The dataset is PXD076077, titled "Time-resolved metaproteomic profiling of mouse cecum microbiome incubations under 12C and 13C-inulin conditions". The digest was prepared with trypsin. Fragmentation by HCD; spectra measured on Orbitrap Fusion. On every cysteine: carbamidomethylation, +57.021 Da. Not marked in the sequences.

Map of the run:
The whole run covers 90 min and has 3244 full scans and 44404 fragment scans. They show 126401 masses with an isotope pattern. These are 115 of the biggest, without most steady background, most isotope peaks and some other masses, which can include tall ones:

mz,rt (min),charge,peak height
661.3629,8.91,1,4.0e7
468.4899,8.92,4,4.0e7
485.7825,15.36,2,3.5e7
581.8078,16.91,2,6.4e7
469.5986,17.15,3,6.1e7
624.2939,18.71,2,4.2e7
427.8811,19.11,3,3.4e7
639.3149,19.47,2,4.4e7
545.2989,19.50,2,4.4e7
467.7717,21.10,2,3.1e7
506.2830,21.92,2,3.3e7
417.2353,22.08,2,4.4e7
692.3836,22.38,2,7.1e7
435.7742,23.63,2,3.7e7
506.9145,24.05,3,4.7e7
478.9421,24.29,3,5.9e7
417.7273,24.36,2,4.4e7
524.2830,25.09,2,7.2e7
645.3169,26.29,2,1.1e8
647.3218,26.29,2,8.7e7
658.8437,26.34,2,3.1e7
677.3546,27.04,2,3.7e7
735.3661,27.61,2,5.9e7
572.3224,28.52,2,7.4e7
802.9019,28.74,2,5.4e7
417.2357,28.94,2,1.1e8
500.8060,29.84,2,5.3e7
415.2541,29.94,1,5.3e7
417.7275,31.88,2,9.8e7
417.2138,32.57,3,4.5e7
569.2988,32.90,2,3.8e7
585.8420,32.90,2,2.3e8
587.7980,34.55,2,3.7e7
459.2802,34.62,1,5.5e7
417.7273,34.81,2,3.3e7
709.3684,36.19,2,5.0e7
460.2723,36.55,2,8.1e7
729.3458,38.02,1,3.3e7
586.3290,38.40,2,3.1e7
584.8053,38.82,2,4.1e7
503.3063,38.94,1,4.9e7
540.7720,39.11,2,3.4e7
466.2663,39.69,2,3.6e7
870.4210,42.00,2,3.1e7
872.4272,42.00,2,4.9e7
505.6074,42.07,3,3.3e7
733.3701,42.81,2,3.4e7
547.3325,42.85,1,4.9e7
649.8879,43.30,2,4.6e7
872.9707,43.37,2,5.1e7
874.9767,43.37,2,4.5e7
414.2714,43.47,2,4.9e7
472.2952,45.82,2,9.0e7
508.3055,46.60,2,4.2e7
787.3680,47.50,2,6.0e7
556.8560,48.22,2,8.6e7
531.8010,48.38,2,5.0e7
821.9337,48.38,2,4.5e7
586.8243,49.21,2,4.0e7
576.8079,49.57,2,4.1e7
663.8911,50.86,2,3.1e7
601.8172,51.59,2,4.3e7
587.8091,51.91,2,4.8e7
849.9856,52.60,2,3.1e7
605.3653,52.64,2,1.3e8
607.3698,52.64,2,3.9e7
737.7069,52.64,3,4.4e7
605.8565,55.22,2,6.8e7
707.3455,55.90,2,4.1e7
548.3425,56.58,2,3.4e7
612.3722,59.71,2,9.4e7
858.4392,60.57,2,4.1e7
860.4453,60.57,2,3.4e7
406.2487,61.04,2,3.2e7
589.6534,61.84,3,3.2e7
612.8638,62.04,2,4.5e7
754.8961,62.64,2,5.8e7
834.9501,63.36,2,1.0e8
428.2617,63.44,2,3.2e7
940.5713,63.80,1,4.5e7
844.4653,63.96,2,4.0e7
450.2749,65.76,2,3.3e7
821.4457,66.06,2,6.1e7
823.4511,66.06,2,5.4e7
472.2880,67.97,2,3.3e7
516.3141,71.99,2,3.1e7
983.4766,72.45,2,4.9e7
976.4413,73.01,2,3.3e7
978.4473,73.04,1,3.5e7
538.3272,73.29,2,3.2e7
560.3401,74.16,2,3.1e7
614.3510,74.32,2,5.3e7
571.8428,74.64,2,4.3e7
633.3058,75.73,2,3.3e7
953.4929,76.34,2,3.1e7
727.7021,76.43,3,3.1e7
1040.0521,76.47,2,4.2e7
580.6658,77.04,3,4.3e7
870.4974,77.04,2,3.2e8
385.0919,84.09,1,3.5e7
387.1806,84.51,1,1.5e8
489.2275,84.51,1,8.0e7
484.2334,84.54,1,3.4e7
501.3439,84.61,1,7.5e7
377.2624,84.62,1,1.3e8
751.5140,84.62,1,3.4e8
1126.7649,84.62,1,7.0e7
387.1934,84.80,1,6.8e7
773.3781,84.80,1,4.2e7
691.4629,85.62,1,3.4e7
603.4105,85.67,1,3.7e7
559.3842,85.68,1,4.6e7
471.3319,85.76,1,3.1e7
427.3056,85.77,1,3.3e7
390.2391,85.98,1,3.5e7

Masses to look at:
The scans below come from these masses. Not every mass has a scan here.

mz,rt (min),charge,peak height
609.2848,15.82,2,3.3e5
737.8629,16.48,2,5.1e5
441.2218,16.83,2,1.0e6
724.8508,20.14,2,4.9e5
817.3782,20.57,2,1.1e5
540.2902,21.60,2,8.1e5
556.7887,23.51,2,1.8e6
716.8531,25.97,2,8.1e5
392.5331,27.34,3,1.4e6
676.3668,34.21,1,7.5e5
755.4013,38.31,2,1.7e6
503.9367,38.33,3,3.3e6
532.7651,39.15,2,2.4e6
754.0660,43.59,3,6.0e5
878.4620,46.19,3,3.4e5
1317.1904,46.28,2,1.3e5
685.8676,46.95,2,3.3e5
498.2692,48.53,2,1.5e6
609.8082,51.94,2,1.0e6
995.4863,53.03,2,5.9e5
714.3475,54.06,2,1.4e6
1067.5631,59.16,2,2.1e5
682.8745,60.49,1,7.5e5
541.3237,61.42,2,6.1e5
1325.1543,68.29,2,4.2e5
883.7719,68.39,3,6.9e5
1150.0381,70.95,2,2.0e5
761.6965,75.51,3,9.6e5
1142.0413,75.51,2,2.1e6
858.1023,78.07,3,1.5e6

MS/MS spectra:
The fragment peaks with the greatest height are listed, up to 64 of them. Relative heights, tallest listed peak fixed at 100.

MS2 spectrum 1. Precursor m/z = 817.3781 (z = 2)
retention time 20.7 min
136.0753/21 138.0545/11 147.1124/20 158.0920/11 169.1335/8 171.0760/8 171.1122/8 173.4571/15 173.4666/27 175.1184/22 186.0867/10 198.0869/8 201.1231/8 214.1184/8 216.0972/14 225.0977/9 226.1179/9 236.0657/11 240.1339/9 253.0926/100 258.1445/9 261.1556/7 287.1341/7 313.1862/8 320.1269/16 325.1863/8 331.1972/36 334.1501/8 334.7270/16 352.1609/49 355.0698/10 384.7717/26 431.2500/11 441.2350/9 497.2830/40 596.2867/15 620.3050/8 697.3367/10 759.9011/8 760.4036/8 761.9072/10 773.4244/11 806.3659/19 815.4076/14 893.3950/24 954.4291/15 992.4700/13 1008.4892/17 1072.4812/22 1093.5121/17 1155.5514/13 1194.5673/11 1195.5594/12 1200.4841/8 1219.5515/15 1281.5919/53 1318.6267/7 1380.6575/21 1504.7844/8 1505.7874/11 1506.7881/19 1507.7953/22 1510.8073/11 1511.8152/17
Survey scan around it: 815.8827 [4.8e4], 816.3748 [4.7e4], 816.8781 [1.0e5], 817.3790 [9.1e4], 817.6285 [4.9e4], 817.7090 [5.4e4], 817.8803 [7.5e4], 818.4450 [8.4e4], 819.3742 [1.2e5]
Likeliest peptide: none found
Seems to contain ions of: DHVSTTVSPMCGVSR, 2+, precursor 816.88. Ions: y1 175.12, b2 253.09, b3 352.16, y7 806.37, y8 893.40, y9 992.47, y10 1093.51, y11 1194.57, y12 1281.59, y13 1380.66

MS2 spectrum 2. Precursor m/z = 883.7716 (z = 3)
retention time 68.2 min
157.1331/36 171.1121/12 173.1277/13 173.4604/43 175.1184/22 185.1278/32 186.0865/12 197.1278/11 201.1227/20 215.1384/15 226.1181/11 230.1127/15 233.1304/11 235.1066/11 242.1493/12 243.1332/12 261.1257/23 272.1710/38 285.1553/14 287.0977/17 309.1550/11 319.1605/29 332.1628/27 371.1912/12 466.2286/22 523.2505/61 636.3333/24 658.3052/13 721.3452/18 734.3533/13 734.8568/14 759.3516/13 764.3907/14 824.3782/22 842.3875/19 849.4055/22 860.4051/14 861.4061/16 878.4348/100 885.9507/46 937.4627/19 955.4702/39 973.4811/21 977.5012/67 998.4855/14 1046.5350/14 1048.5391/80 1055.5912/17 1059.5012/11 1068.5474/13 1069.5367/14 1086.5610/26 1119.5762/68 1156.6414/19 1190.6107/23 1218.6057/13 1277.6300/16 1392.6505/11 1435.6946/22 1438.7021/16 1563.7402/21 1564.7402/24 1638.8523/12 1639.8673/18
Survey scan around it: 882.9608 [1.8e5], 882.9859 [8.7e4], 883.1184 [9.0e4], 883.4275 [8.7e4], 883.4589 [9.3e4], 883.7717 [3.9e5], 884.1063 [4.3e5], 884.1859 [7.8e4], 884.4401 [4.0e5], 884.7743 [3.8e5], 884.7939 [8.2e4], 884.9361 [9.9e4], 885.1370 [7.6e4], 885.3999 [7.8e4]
Likeliest peptide: ALADTDATTIIGGGDSAAAVNQLGFGDK
Conf.: 99%
Peak identities:
  157.13 a2
  171.11 int(IG)
  185.13 b2
  197.13 int(TI-H2O)
  215.14 int(TI)
  230.11 int(SAA)
  242.15 int(QL)
  285.16 int(AVN)
  287.10 int(GGGD)
  319.16 y3
  371.19 b4
  466.23 y4
  523.25 y5
  636.33 y6
  658.31 b7
  759.35 b8
  764.39 y7
  842.39 b9-H2O
  860.41 b9
  861.41 y8-NH3
  878.43 y8
  937.46 y20-NH3²⁺
  955.47 b10-H2O
  973.48 b10
  977.50 y9
  1048.54 y10
  1068.55 b11-H2O
  1086.56 b11
  1119.58 y11
  1190.61 y12
  1563.74 y17
  1564.74 y17 M+1

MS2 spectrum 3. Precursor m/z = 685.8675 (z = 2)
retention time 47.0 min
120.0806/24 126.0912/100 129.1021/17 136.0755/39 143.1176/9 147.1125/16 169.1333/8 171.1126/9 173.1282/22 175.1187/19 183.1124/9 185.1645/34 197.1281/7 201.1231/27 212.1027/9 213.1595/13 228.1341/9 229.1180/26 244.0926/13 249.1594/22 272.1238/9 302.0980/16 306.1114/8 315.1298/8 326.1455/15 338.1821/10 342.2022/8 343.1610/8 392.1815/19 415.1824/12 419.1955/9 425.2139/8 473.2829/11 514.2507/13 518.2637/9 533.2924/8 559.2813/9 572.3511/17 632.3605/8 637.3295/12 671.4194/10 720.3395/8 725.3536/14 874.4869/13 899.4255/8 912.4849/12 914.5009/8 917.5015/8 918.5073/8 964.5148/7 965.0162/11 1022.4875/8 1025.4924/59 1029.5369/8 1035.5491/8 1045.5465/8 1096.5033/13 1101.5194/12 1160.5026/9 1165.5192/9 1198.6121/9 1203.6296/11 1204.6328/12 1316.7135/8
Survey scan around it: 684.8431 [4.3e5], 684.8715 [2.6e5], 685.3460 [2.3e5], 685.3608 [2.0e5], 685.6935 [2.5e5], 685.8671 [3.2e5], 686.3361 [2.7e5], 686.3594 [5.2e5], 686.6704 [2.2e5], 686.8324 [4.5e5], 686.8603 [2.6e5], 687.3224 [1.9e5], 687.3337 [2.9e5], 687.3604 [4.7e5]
Likeliest peptide: LDLDDQVVAINR
Conf.: 90%
Peak identities:
  175.12 y1
  201.12 a2
  229.12 b2
  342.20 b3
  473.28 y4
  572.35 y5
  671.42 y6
  914.50 y8
  1029.54 y9

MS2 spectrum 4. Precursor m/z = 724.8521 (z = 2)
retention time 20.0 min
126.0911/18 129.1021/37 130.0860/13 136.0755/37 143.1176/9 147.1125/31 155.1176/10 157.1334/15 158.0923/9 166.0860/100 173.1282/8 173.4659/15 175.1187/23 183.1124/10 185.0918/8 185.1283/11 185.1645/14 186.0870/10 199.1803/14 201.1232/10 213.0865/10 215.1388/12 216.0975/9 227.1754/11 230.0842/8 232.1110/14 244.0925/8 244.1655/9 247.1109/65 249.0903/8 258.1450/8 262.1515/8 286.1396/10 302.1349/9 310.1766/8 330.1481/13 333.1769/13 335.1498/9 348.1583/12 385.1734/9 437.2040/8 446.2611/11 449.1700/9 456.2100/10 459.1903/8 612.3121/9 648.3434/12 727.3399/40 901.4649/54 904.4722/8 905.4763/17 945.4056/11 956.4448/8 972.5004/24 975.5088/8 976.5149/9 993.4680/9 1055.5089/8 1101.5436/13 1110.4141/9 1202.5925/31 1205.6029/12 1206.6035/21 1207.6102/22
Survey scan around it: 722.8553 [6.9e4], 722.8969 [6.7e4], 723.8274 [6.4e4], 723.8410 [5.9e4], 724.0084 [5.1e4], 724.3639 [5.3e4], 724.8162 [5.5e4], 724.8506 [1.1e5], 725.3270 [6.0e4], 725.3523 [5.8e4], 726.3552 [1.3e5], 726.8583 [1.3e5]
Likeliest peptide: VM(+15.99)TEAPTQELADK
Conf.: 99%
Peak identities:
  129.10 y1-H2O
  130.09 y1-NH3
  147.11 y1
  183.11 b2-CH4SO
  247.11 b2
  302.13 int(TEA)
  330.15 b3-H2O
  333.18 y3
  348.16 b3
  446.26 y4
  449.17 int(M(+15.99)TEA)
  456.21 int(PTQE)
  459.19 b4-H2O
  901.46 y8
  972.50 y9
  1101.54 y10
  1202.59 y11

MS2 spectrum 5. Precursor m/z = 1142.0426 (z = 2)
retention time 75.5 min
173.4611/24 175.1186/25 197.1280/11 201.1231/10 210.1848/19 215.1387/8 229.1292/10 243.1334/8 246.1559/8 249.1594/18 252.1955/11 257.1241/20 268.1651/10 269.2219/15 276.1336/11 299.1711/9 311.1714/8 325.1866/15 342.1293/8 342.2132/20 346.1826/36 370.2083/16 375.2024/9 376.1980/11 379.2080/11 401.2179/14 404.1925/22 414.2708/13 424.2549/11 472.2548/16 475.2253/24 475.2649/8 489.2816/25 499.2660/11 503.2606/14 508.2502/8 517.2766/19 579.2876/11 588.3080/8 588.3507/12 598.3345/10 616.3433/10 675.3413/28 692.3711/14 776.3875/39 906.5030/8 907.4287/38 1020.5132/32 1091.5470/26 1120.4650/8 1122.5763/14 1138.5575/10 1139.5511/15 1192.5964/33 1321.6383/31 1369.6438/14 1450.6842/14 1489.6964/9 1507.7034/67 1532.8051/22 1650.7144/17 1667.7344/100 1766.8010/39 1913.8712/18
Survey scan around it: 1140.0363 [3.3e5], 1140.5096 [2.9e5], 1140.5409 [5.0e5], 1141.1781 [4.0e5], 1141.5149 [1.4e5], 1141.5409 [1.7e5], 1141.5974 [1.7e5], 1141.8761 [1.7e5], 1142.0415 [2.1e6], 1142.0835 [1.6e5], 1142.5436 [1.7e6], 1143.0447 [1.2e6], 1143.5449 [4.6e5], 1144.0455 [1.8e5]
Likeliest peptide: LGAGAFVCGEETALMTSIEGNR
Conf.: 99%
Peak identities:
  175.12 y1
  201.12 int(SI)
  215.14 int(IE-CO)
  243.13 int(IE)
  257.12 int(GAGA)
  276.13 int(GAF)
  299.17 b4
  342.21 a5
  346.18 y3
  370.21 b5
  375.20 int(GAFV)
  475.23 y4
  489.28 a6
  499.27 b6-H2O
  517.28 b6
  588.31 y5
  588.35 a7
  598.33 b7-H2O
  616.34 b7
  675.34 y6
  907.43 y8
  1020.51 y9
  1091.55 y10
  1192.60 y11
  1321.64 y12
  1450.68 y13
  1507.70 b15
  1650.71 y15-NH3
  1667.73 y15
  1766.80 y16
  1913.87 y17

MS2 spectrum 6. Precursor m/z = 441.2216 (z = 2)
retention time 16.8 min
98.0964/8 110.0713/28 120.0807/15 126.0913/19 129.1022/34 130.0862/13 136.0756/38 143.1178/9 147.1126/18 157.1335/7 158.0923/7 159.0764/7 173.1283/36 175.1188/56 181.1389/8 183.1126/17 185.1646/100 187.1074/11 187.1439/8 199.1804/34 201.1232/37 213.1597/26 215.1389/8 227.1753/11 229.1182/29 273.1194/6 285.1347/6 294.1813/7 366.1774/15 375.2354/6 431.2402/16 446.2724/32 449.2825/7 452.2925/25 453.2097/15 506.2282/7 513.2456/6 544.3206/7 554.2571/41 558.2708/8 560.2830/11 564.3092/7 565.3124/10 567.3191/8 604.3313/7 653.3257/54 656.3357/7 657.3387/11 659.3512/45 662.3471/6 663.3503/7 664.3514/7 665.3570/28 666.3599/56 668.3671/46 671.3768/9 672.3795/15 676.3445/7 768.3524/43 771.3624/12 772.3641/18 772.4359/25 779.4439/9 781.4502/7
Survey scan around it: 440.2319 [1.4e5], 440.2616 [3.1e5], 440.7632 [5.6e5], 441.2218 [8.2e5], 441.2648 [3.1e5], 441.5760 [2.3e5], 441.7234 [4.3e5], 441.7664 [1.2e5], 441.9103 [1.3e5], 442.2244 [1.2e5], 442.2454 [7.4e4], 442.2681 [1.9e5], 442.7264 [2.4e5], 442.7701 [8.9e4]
Likeliest peptide: IDVTYDR
Conf.: 90%
Peak identities:
  136.08 imm Y
  158.09 y1-NH3
  175.12 y1
  201.12 a2
  229.12 b2
  273.12 y2-NH3
  453.21 y3
  554.26 y4
  653.33 y5
  768.35 y6

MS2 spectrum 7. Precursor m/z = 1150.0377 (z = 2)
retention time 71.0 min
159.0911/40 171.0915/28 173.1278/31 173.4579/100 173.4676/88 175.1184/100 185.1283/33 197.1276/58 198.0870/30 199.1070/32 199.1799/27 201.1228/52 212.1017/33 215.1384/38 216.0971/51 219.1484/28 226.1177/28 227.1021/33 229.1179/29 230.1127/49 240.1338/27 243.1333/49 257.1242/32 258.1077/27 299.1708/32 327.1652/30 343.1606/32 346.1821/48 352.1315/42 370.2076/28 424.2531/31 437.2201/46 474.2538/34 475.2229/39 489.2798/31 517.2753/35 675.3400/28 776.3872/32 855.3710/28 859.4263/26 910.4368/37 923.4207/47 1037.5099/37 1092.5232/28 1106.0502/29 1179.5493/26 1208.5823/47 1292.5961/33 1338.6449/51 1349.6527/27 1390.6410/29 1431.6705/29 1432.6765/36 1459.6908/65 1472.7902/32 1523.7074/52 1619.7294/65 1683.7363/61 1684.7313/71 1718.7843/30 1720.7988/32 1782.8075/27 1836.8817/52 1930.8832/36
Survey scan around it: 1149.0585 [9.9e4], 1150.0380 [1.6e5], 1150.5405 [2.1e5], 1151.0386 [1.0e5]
Compared with scan 5, this peptide measures about 15.99 Da heavier. Recurring here: scan 5's b4, b5, b6, y1, y3, y4 and y6. Moved by the same mass: scan 5's y8 to 923.42, y11 to 1208.58, y15 to 1683.74, y16 to 1782.81.
Likeliest peptide: LGAGAFVCGEETALM(+15.99)TSIEGNR
Conf.: 99%
Peak identities:
  175.12 y1
  257.12 int(GAGA)
  299.17 b4
  346.18 y3
  370.21 b5
  475.22 y4
  489.28 a6
  517.28 b6
  675.34 y6
  859.43 y8-CH4SO
  923.42 y8
  1208.58 y11
  1459.69 y14-CH4SO
  1619.73 y15-CH4SO
  1683.74 y15
  1684.73 y15 M+1
  1782.81 y16

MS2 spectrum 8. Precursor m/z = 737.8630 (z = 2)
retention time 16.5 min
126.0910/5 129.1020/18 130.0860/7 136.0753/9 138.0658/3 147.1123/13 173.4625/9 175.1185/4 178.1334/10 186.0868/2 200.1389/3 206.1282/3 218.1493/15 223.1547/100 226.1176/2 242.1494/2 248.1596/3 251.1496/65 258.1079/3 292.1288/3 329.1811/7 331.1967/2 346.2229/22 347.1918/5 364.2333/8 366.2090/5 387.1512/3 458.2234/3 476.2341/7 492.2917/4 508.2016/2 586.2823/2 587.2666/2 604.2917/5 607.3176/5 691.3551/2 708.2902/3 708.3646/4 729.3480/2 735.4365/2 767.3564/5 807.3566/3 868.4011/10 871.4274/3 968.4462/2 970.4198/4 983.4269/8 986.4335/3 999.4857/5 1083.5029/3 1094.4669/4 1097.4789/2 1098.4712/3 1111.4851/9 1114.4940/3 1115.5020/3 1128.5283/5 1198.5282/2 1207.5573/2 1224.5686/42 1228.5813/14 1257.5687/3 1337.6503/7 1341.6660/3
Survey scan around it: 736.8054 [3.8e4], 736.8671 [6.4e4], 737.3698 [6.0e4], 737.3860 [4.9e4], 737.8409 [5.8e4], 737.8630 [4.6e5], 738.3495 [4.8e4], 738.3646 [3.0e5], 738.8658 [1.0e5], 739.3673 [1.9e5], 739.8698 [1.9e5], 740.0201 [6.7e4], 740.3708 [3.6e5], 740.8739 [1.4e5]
Likeliest peptide: HILQDTYQEEAK
Conf.: 99%
Peak identities:
  129.10 y1-H2O
  130.09 y1-NH3
  136.08 imm Y
  147.11 y1
  200.14 y2-H2O
  218.15 y2
  223.15 a2
  242.15 int(LQ)
  251.15 b2
  258.11 int(QE)
  292.13 int(YQ)
  329.18 y3-H2O
  346.22 b3-H2O
  347.19 y3
  364.23 b3
  387.15 int(QEE)
  458.22 y4-H2O
  476.23 y4
  492.29 b4
  508.20 int(QDTY)
  586.28 y5-H2O
  587.27 y5-NH3
  604.29 y5
  607.32 b5
  708.36 b6
  729.35 precursor-NH3²⁺
  767.36 y6
  868.40 y7
  871.43 b7
  983.43 y8
  999.49 b8
  1094.47 y9-NH3
  1111.49 y9
  1128.53 b9
  1224.57 y10
  1257.57 b10
  1337.65 y11

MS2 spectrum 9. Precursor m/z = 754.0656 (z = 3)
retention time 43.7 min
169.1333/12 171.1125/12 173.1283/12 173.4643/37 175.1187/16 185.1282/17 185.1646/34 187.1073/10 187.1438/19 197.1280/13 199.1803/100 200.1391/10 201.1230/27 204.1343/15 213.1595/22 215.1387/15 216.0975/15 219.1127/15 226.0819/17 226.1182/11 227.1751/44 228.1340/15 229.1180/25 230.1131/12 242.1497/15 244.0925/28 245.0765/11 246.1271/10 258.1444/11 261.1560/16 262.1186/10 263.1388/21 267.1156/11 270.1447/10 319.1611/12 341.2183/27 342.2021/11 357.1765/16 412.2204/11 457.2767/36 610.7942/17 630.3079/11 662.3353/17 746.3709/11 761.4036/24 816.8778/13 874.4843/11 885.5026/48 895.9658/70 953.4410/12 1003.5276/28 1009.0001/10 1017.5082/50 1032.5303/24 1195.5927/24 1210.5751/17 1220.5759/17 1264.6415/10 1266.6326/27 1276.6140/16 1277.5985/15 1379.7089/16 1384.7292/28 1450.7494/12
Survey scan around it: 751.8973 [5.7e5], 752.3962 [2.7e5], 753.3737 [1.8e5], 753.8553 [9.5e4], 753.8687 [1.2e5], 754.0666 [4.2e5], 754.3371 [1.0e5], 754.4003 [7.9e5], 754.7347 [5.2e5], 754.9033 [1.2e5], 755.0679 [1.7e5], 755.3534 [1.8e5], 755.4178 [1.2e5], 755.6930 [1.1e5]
Likeliest peptide: IINEPTAAALAYGVD(+14.02)KEQSQK
Conf.: 40%
Lower-ranked matches: IINEPTAAALAYGVDKE(+14.02)QSQK (prob. 40%); something else (prob. 20%)
Peak identities for the first candidate:
  199.18 a2
  227.18 b2
  258.14 y2-NH3
  270.14 int(PTA)
  341.22 b3
  357.18 int(INE)
  412.22 int(PTAAA)
  761.40 y14²⁺
  895.97 y17²⁺
  1009.00 y19-NH3²⁺
  1017.51 y19²⁺
  1032.53 y9
  1195.59 y10
  1266.63 y11
  1379.71 y12
  1450.75 y13

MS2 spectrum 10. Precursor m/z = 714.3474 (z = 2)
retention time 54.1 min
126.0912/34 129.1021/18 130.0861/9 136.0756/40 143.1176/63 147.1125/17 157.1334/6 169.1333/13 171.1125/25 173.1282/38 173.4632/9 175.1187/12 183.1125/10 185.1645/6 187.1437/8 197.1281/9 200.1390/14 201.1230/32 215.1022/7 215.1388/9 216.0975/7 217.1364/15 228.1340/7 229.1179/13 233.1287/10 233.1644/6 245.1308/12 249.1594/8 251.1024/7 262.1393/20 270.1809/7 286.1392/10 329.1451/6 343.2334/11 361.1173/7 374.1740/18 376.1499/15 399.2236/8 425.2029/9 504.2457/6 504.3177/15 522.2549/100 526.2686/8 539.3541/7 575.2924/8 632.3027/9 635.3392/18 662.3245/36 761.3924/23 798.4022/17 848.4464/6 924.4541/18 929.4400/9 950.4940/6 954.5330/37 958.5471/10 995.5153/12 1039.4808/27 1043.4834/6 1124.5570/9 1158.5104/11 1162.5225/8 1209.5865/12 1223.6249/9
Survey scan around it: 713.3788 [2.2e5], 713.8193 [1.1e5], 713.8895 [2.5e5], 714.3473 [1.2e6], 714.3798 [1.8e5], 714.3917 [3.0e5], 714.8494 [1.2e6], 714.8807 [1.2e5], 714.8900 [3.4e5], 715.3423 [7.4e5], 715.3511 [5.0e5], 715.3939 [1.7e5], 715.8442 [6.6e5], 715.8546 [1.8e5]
Likeliest peptide: GIVDNMYLPYDK
Conf.: 99%
Peak identities:
  129.10 y1-H2O
  130.09 y1-NH3
  136.08 imm Y
  143.12 a2
  147.11 y1
  171.11 b2
  262.14 y2
  270.18 b3
  329.15 int(VDN)
  361.12 int(DNM)
  376.15 int(PYD)
  425.20 y3
  504.25 y4-H2O
  522.25 y4
  635.34 y5
  798.40 y6
  929.44 y7
  1043.48 y8
  1158.51 y9

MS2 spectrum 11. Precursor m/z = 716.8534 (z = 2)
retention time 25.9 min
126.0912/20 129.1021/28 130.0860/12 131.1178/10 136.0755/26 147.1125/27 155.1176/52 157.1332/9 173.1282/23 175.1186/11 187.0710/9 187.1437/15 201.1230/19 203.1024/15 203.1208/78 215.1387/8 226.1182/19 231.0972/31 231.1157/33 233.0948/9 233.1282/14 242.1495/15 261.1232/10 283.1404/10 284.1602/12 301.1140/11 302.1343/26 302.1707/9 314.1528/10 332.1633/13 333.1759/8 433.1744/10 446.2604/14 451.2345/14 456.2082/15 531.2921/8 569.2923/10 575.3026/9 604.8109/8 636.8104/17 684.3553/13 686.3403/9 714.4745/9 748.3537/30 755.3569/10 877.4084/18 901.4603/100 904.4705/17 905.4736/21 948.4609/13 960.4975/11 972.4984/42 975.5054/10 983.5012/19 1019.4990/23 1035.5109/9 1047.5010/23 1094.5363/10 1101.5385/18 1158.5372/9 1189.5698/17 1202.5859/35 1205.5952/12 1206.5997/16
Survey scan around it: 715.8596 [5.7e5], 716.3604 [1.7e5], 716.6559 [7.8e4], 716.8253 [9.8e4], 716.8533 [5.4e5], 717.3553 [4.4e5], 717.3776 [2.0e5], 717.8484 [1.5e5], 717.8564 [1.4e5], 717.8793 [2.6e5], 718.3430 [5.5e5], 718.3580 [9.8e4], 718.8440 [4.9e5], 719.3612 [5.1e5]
Against scan 4, this peptide measures about 16.00 Da lighter. Shared peaks include that scan's y1, y3, y4, y8, y9, y10 and y11. Shifted by that mass: scan 4's b2 to 231.12, b3 to 332.16.
Likeliest peptide: VMTEAPTQELADK
Conf.: 99%
Peak identities:
  129.10 y1-H2O
  130.09 y1-NH3
  147.11 y1
  203.12 a2
  231.12 b2
  302.13 int(TEA)
  314.15 b3-H2O
  332.16 b3
  333.18 y3
  433.17 int(MTEA)
  446.26 y4
  451.23 y8²⁺
  456.21 int(PTQE)
  569.29 int(PTQEL)
  575.30 y5
  686.34 y6-NH3
  901.46 y8
  972.50 y9
  1101.54 y10
  1202.59 y11

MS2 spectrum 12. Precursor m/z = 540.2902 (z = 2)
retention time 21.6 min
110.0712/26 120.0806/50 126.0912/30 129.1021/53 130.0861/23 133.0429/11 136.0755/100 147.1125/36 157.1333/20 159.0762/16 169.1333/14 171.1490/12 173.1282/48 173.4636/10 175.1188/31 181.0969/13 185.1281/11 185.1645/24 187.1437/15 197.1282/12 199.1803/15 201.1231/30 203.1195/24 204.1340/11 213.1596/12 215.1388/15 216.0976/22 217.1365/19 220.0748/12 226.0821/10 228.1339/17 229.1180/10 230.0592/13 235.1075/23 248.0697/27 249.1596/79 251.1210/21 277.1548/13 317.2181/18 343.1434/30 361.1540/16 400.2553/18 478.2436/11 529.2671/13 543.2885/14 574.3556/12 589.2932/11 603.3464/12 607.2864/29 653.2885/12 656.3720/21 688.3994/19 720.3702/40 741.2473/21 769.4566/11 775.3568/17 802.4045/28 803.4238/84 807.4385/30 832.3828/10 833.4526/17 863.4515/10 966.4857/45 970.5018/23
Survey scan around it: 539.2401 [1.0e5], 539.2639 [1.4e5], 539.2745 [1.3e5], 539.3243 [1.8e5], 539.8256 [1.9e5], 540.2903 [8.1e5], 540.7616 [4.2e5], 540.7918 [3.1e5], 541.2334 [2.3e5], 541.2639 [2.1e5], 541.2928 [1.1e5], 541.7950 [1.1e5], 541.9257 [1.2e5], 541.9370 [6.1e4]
Likeliest peptide: IYDNGTVGLK
Conf.: 95%
Peak identities:
  129.10 y1-H2O
  130.09 y1-NH3
  136.08 imm Y
  147.11 y1
  249.16 a2
  277.15 b2
  317.22 y3
  574.36 y6
  688.40 y7
  803.42 y8
  966.49 y9

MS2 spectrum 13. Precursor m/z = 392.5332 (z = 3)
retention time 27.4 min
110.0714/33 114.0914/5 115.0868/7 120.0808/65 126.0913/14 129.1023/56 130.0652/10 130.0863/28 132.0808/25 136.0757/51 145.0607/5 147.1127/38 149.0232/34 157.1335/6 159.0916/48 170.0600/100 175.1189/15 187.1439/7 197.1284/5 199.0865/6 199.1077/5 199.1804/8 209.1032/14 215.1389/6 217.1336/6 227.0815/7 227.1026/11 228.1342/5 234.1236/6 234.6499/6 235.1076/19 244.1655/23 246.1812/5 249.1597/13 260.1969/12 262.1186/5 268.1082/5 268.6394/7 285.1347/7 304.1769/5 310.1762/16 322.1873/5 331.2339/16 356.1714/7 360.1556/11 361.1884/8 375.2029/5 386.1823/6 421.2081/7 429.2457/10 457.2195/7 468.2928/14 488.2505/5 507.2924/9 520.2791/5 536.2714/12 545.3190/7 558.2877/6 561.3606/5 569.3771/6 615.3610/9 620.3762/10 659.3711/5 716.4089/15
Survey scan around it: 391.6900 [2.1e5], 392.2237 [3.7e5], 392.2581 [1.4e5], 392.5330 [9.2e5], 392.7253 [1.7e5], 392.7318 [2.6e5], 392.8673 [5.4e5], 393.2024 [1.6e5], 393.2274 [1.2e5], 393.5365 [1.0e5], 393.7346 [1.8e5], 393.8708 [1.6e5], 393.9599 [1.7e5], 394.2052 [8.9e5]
Likeliest peptide: WGSETFHALK
Conf.: 99%
Peak identities:
  110.07 imm H
  120.08 imm F
  129.10 y1-H2O
  130.09 y1-NH3
  147.11 y1
  159.09 imm W
  234.65 y4²⁺
  260.20 y2
  322.19 int(HAL)
  331.23 y3
  356.17 int(FHA)
  386.18 int(TFH)
  457.22 int(TFHA)
  468.29 y4
  615.36 y5
  716.41 y6

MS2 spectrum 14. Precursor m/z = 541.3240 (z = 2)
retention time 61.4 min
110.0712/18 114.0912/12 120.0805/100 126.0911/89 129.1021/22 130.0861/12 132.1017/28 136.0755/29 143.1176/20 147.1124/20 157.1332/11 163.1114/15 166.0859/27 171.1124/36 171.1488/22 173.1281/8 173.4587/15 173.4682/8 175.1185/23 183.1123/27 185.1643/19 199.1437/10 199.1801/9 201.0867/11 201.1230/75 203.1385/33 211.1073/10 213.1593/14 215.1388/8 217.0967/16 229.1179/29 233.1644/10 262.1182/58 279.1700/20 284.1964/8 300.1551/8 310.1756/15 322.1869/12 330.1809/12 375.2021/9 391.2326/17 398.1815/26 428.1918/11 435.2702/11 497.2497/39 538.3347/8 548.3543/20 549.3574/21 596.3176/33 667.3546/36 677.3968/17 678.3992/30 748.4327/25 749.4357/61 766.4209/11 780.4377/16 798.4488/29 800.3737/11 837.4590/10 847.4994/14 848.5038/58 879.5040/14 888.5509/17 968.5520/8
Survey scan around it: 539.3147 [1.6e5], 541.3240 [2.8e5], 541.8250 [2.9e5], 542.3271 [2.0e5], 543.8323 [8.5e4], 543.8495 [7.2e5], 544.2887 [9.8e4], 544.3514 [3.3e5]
Likeliest peptide: LGLPYHVVAL
Conf.: 99%
Peak identities:
  110.07 imm H
  114.09 y1-H2O
  132.10 y1
  136.08 imm Y
  143.12 a2
  171.11 b2
  203.14 y2
  284.20 b3
  538.33 y5
  780.44 b7
  798.45 y7
  879.50 b8
  968.55 y9

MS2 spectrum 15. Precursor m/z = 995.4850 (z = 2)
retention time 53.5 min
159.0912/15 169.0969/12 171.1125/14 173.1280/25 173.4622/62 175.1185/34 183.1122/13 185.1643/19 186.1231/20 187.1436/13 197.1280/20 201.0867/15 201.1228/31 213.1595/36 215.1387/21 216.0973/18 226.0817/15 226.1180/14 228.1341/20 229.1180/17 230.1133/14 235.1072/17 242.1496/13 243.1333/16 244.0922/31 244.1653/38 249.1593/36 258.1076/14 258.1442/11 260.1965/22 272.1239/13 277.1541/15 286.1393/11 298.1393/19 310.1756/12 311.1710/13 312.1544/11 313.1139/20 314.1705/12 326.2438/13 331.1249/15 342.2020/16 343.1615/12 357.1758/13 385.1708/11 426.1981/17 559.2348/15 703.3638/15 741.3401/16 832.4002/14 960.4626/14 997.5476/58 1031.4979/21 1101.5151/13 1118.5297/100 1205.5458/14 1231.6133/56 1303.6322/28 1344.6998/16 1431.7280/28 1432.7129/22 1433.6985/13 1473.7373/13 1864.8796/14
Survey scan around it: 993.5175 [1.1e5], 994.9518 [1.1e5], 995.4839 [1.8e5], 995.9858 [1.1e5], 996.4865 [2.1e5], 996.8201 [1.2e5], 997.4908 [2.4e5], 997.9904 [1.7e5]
Likeliest peptide: DSINESLISAQENAEEIK
Conf.: 99%
Peak identities:
  260.20 y2
  298.14 b3-H2O
  313.11 int(NES-H2O)
  331.12 int(NES)
  357.18 int(INE)
  559.23 b5
  703.36 y6
  741.34 b7-H2O
  832.40 y7
  960.46 y8
  1031.50 y9
  1118.53 y10
  1231.61 y11
  1344.70 y12
  1431.73 y13

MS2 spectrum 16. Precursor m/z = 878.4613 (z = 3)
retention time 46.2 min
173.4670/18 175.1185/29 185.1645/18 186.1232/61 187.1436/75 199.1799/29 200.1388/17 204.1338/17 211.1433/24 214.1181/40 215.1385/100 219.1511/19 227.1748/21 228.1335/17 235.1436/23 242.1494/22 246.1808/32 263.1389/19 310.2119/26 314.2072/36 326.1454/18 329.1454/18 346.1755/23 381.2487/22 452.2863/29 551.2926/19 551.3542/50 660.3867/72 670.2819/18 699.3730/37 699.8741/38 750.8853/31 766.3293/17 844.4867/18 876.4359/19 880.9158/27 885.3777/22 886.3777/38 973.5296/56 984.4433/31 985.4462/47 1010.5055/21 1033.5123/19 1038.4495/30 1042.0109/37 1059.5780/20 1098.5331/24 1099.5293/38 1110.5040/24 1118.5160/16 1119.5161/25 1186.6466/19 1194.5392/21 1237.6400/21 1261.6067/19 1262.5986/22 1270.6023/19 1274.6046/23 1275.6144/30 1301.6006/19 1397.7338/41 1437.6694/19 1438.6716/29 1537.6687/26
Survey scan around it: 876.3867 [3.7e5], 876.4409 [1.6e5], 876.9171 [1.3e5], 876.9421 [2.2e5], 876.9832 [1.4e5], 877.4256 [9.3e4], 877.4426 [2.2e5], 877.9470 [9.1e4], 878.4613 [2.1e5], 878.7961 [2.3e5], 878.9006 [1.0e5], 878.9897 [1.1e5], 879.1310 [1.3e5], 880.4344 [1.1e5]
Likeliest peptide: AVAPLVPM(+15.99)GANAGAPNNVEQQTQIVK
Conf.: 90%
Peak identities:
  242.15 b3
  246.18 y2
  452.29 b5
  551.35 b6
  699.37 y12²⁺
  699.87 y12²⁺ M+1
  844.49 y7
  973.53 y8
  1042.01 y20²⁺
  1186.65 y10
  1397.73 y12

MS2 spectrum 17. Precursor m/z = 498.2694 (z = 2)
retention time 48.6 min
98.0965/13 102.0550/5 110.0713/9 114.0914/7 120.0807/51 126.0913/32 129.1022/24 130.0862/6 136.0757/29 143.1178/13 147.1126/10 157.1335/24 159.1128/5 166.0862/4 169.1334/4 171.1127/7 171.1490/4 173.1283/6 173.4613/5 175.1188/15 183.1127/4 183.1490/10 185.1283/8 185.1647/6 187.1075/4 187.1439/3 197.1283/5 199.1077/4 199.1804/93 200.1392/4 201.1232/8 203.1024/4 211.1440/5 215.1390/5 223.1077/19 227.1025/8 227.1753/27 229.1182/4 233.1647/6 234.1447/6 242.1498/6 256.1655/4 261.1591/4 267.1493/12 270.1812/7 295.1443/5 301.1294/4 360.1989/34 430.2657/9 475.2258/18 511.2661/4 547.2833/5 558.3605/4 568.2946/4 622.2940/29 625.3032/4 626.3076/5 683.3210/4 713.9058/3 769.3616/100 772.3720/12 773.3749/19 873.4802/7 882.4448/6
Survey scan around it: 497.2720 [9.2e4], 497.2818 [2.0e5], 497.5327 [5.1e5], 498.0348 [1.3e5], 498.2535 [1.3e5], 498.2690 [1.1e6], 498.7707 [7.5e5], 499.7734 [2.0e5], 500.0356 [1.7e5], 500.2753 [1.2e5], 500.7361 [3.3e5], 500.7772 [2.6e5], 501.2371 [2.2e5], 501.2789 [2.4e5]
Likeliest peptide: LIFFDQGR
Conf.: 99%
Peak identities:
  120.08 imm F
  175.12 y1
  199.18 a2
  227.18 b2
  233.16 int(IF-CO)
  261.16 int(IF)
  267.15 int(FF-CO)
  295.14 int(FF)
  360.20 y3
  475.23 y4
  622.29 y5
  769.36 y6
  882.44 y7

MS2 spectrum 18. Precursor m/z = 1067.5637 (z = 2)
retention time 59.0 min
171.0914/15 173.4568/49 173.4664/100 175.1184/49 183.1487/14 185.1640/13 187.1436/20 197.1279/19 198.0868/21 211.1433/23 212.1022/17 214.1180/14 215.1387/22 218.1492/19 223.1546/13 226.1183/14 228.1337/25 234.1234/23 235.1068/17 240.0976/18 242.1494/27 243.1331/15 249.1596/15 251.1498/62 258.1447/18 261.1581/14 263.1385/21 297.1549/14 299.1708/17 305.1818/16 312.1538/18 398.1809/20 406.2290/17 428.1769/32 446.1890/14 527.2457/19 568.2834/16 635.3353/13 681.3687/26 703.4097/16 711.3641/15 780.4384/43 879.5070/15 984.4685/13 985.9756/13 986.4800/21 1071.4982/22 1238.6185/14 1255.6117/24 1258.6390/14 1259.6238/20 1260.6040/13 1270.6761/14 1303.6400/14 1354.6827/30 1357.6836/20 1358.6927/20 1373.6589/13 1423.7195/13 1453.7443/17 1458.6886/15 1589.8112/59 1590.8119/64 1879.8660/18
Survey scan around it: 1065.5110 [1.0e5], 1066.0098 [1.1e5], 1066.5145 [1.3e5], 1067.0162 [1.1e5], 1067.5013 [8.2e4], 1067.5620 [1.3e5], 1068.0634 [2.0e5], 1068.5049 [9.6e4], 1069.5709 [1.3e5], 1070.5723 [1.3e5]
Against scan 14, this peptide measures about 1052.48 Da heavier. Shared peaks include that scan's b7 and b8. Shifted by that mass: scan 14's y2 to 1255.61 (y13 here), y5 to 1590.81 (y16 here).
Likeliest peptide: LGLPYHVVALSTGDASFTSAK
Conf.: 99%
Peak identities:
  218.15 y2
  305.18 y3
  398.18 int(PYH)
  406.23 y4
  527.25 y11-H2O²⁺
  681.37 b6
  711.36 y7
  780.44 b7
  879.51 b8
  984.47 y10
  1071.50 y11
  1255.61 y13
  1354.68 y14
  1453.74 y15
  1590.81 y16

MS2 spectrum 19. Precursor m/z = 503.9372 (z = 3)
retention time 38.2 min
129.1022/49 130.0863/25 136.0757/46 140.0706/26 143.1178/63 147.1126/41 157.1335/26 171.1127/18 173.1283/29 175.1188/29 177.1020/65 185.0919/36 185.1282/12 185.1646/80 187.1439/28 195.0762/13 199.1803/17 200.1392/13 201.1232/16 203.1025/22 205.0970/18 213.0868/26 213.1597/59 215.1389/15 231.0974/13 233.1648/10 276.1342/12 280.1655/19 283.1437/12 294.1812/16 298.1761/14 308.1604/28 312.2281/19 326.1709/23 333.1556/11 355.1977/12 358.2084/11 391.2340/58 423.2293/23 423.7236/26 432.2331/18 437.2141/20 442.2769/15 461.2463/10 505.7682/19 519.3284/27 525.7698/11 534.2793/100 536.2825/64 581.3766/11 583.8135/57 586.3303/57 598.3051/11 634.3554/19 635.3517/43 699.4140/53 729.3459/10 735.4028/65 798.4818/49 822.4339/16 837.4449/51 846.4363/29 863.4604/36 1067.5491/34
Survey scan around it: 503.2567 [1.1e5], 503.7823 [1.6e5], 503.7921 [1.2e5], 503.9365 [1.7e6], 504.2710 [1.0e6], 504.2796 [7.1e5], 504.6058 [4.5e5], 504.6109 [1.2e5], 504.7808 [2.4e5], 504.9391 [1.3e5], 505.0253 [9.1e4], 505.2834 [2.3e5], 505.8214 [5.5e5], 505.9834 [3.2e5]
Likeliest peptide: ETIVGFQTDKPFK
Conf.: 99%
Peak identities:
  129.10 y1-H2O
  130.09 y1-NH3
  147.11 y1
  203.10 a2
  213.09 b2-H2O
  231.10 b2
  294.18 y2
  326.17 b3-H2O
  333.16 int(GFQ)
  391.23 y3
  423.23 y7-H2O²⁺
  423.72 y7-NH3²⁺
  432.23 y7²⁺
  505.77 y8²⁺
  519.33 y4
  525.77 y9-NH3²⁺
  534.28 y9²⁺
  583.81 y10²⁺
  634.36 y5
  735.40 y6
  846.44 y7-NH3
  863.46 y7
  1067.55 y9

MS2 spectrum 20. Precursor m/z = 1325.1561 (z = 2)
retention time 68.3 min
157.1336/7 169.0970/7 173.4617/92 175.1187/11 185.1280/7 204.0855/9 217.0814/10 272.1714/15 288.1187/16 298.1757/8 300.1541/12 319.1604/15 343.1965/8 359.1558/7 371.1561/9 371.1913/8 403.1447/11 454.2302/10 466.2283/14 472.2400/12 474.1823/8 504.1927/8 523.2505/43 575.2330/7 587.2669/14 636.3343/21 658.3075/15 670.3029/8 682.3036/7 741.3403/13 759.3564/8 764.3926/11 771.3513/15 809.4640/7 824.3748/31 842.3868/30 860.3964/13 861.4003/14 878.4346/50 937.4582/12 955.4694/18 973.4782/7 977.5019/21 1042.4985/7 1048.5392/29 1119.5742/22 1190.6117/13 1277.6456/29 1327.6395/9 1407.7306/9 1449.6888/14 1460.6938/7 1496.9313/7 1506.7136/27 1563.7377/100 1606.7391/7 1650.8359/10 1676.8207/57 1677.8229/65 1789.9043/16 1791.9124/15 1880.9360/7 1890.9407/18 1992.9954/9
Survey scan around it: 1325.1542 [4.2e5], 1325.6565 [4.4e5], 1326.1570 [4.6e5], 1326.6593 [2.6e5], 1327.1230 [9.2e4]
The same neutral mass as scan 2, in a different charge state and at about the same time. Recurring here: that scan's y6, y7, y8, y9, y10, y11, y12 and y17.
Likeliest peptide: ALADTDATTIIGGGDSAAAVNQLGFGDK
Conf.: 99%
Peak identities:
  157.13 a2
  185.13 b2
  217.08 int(DT)
  288.12 int(ADT)
  300.15 int(LAD)
  319.16 y3
  343.20 a4
  371.19 b4
  403.14 int(ADTD)
  454.23 b5-H2O
  466.23 y4
  472.24 b5
  523.25 y5
  587.27 b6
  636.33 y6
  658.31 b7
  741.34 b8-H2O
  759.36 b8
  764.39 y7
  842.39 b9-H2O
  860.40 b9
  861.40 y8-NH3
  878.43 y8
  937.46 y20-NH3²⁺
  955.47 b10-H2O
  973.48 b10
  977.50 y9
  1048.54 y10
  1119.57 y11
  1190.61 y12
  1277.65 y13
  1449.69 y15
  1506.71 y16
  1563.74 y17
  1676.82 y18
  1677.82 y18 M+1
  1789.90 y19
  1890.94 y20

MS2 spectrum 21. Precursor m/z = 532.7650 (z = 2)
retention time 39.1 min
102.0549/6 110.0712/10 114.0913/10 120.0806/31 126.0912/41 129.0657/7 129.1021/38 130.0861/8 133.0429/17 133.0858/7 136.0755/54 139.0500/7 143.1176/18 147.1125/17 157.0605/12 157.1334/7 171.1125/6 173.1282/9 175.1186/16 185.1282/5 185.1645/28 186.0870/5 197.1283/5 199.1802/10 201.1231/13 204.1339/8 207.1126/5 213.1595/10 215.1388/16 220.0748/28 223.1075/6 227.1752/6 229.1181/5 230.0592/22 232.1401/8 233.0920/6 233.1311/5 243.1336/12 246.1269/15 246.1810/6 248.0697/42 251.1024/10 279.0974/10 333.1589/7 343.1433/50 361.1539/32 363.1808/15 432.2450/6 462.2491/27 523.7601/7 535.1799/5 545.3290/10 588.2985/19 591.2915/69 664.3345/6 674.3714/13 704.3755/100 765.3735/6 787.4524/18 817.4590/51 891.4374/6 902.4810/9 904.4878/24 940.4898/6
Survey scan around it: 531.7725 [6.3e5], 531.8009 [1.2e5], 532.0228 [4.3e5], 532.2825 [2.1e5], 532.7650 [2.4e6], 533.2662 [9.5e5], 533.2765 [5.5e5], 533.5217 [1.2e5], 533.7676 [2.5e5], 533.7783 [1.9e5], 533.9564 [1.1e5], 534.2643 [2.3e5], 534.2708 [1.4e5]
Likeliest peptide: CSIIEVMGR
Conf.: 99%
Peak identities:
  102.05 imm E
  133.04 a1
  173.13 int(SI-CO)
  175.12 y1
  199.18 int(II-CO)
  201.12 int(SI)
  215.14 int(IE-CO)
  220.07 a2
  227.18 int(II)
  229.12 int(EV)
  230.06 b2-H2O
  232.14 y2
  243.13 int(IE)
  248.07 b2
  333.16 a3
  343.14 b3-H2O
  361.15 b3
  363.18 y3
  462.25 y4
  523.76 precursor-H2O²⁺
  591.29 y5
  704.38 y6
  817.46 y7
  904.49 y8

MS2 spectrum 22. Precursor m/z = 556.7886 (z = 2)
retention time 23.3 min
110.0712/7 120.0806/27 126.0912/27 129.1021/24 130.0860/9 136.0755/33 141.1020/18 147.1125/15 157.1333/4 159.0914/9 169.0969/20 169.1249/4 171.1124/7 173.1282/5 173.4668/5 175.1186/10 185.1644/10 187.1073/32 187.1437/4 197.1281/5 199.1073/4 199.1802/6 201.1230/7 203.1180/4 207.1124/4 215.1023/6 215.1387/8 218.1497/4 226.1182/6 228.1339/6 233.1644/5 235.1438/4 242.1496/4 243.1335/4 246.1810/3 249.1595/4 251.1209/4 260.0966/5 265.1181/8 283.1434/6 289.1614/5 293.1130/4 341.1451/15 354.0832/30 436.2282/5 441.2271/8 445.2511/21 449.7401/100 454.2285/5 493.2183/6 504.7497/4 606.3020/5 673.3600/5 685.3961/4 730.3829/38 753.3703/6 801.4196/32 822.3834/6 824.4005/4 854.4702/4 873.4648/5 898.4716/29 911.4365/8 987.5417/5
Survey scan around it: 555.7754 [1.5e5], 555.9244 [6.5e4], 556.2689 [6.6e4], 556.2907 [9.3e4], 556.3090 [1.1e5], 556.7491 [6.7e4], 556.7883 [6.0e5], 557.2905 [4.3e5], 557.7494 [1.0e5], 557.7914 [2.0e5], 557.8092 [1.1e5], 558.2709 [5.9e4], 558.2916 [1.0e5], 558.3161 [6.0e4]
Likeliest peptide: DVPAGDIGVGGR
Conf.: 99%
Peak identities:
  175.12 y1
  187.11 a2
  215.10 b2
  226.12 int(PAG)
  289.16 y3
  341.15 int(PAGD)
  441.23 y10-NH3²⁺
  445.25 y5
  449.74 y10²⁺
  454.23 int(PAGDI)
  673.36 y7
  730.38 y8
  801.42 y9
  898.47 y10

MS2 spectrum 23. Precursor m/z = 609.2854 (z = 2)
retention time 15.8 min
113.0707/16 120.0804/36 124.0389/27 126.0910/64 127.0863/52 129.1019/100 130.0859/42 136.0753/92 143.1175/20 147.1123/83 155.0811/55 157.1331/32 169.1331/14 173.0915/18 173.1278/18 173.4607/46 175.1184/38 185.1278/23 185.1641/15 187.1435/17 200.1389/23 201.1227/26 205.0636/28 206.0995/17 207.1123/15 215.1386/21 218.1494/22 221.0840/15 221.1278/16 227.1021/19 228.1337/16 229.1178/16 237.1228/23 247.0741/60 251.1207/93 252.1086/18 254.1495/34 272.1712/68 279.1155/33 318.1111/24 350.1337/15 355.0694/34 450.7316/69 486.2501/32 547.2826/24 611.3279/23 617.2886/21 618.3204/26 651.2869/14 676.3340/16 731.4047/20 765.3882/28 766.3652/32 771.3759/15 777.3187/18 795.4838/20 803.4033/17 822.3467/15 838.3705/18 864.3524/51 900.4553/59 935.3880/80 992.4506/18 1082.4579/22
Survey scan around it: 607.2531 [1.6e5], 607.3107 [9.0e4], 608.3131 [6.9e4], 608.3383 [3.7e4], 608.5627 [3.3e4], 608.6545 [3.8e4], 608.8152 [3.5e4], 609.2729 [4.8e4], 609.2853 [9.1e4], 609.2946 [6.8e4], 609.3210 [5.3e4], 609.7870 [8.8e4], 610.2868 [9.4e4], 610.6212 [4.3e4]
Likeliest peptide: MDAPGHADYIK
Conf.: 65%
Lower-ranked matches: something else (prob. 35%)
Peak identities:
  129.10 y1-H2O
  130.09 y1-NH3
  136.08 imm Y
  147.11 y1
  247.07 b2
  318.11 b3
  350.13 int(ADY)
  450.73 y8²⁺
  486.25 y9²⁺
  803.40 y7
  900.46 y8

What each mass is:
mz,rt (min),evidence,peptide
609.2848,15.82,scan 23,MDAPGHADYIK (uncertain)
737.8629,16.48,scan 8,HILQDTYQEEAK
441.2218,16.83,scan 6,IDVTYDR
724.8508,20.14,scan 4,VM(+15.99)TEAPTQELADK
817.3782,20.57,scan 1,unlabelled
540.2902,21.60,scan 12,IYDNGTVGLK
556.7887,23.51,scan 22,DVPAGDIGVGGR
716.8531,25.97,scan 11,VMTEAPTQELADK
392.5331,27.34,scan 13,WGSETFHALK
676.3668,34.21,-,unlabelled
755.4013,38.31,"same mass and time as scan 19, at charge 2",ETIVGFQTDKPFK
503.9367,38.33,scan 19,ETIVGFQTDKPFK
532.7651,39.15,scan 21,CSIIEVMGR
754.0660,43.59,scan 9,IINEPTAAALAYGVD(+14.02)KEQSQK (site uncertain)
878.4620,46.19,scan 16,AVAPLVPM(+15.99)GANAGAPNNVEQQTQIVK
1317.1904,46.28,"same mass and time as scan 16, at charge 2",AVAPLVPM(+15.99)GANAGAPNNVEQQTQIVK
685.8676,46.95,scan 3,LDLDDQVVAINR
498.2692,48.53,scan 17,LIFFDQGR
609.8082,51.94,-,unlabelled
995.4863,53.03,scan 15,DSINESLISAQENAEEIK
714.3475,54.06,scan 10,GIVDNMYLPYDK
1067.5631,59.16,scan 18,LGLPYHVVALSTGDASFTSAK
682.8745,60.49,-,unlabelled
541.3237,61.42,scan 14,LGLPYHVVAL
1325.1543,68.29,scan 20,ALADTDATTIIGGGDSAAAVNQLGFGDK
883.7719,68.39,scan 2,ALADTDATTIIGGGDSAAAVNQLGFGDK
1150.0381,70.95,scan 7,LGAGAFVCGEETALM(+15.99)TSIEGNR
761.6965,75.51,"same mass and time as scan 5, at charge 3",LGAGAFVCGEETALMTSIEGNR
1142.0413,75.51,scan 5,LGAGAFVCGEETALMTSIEGNR
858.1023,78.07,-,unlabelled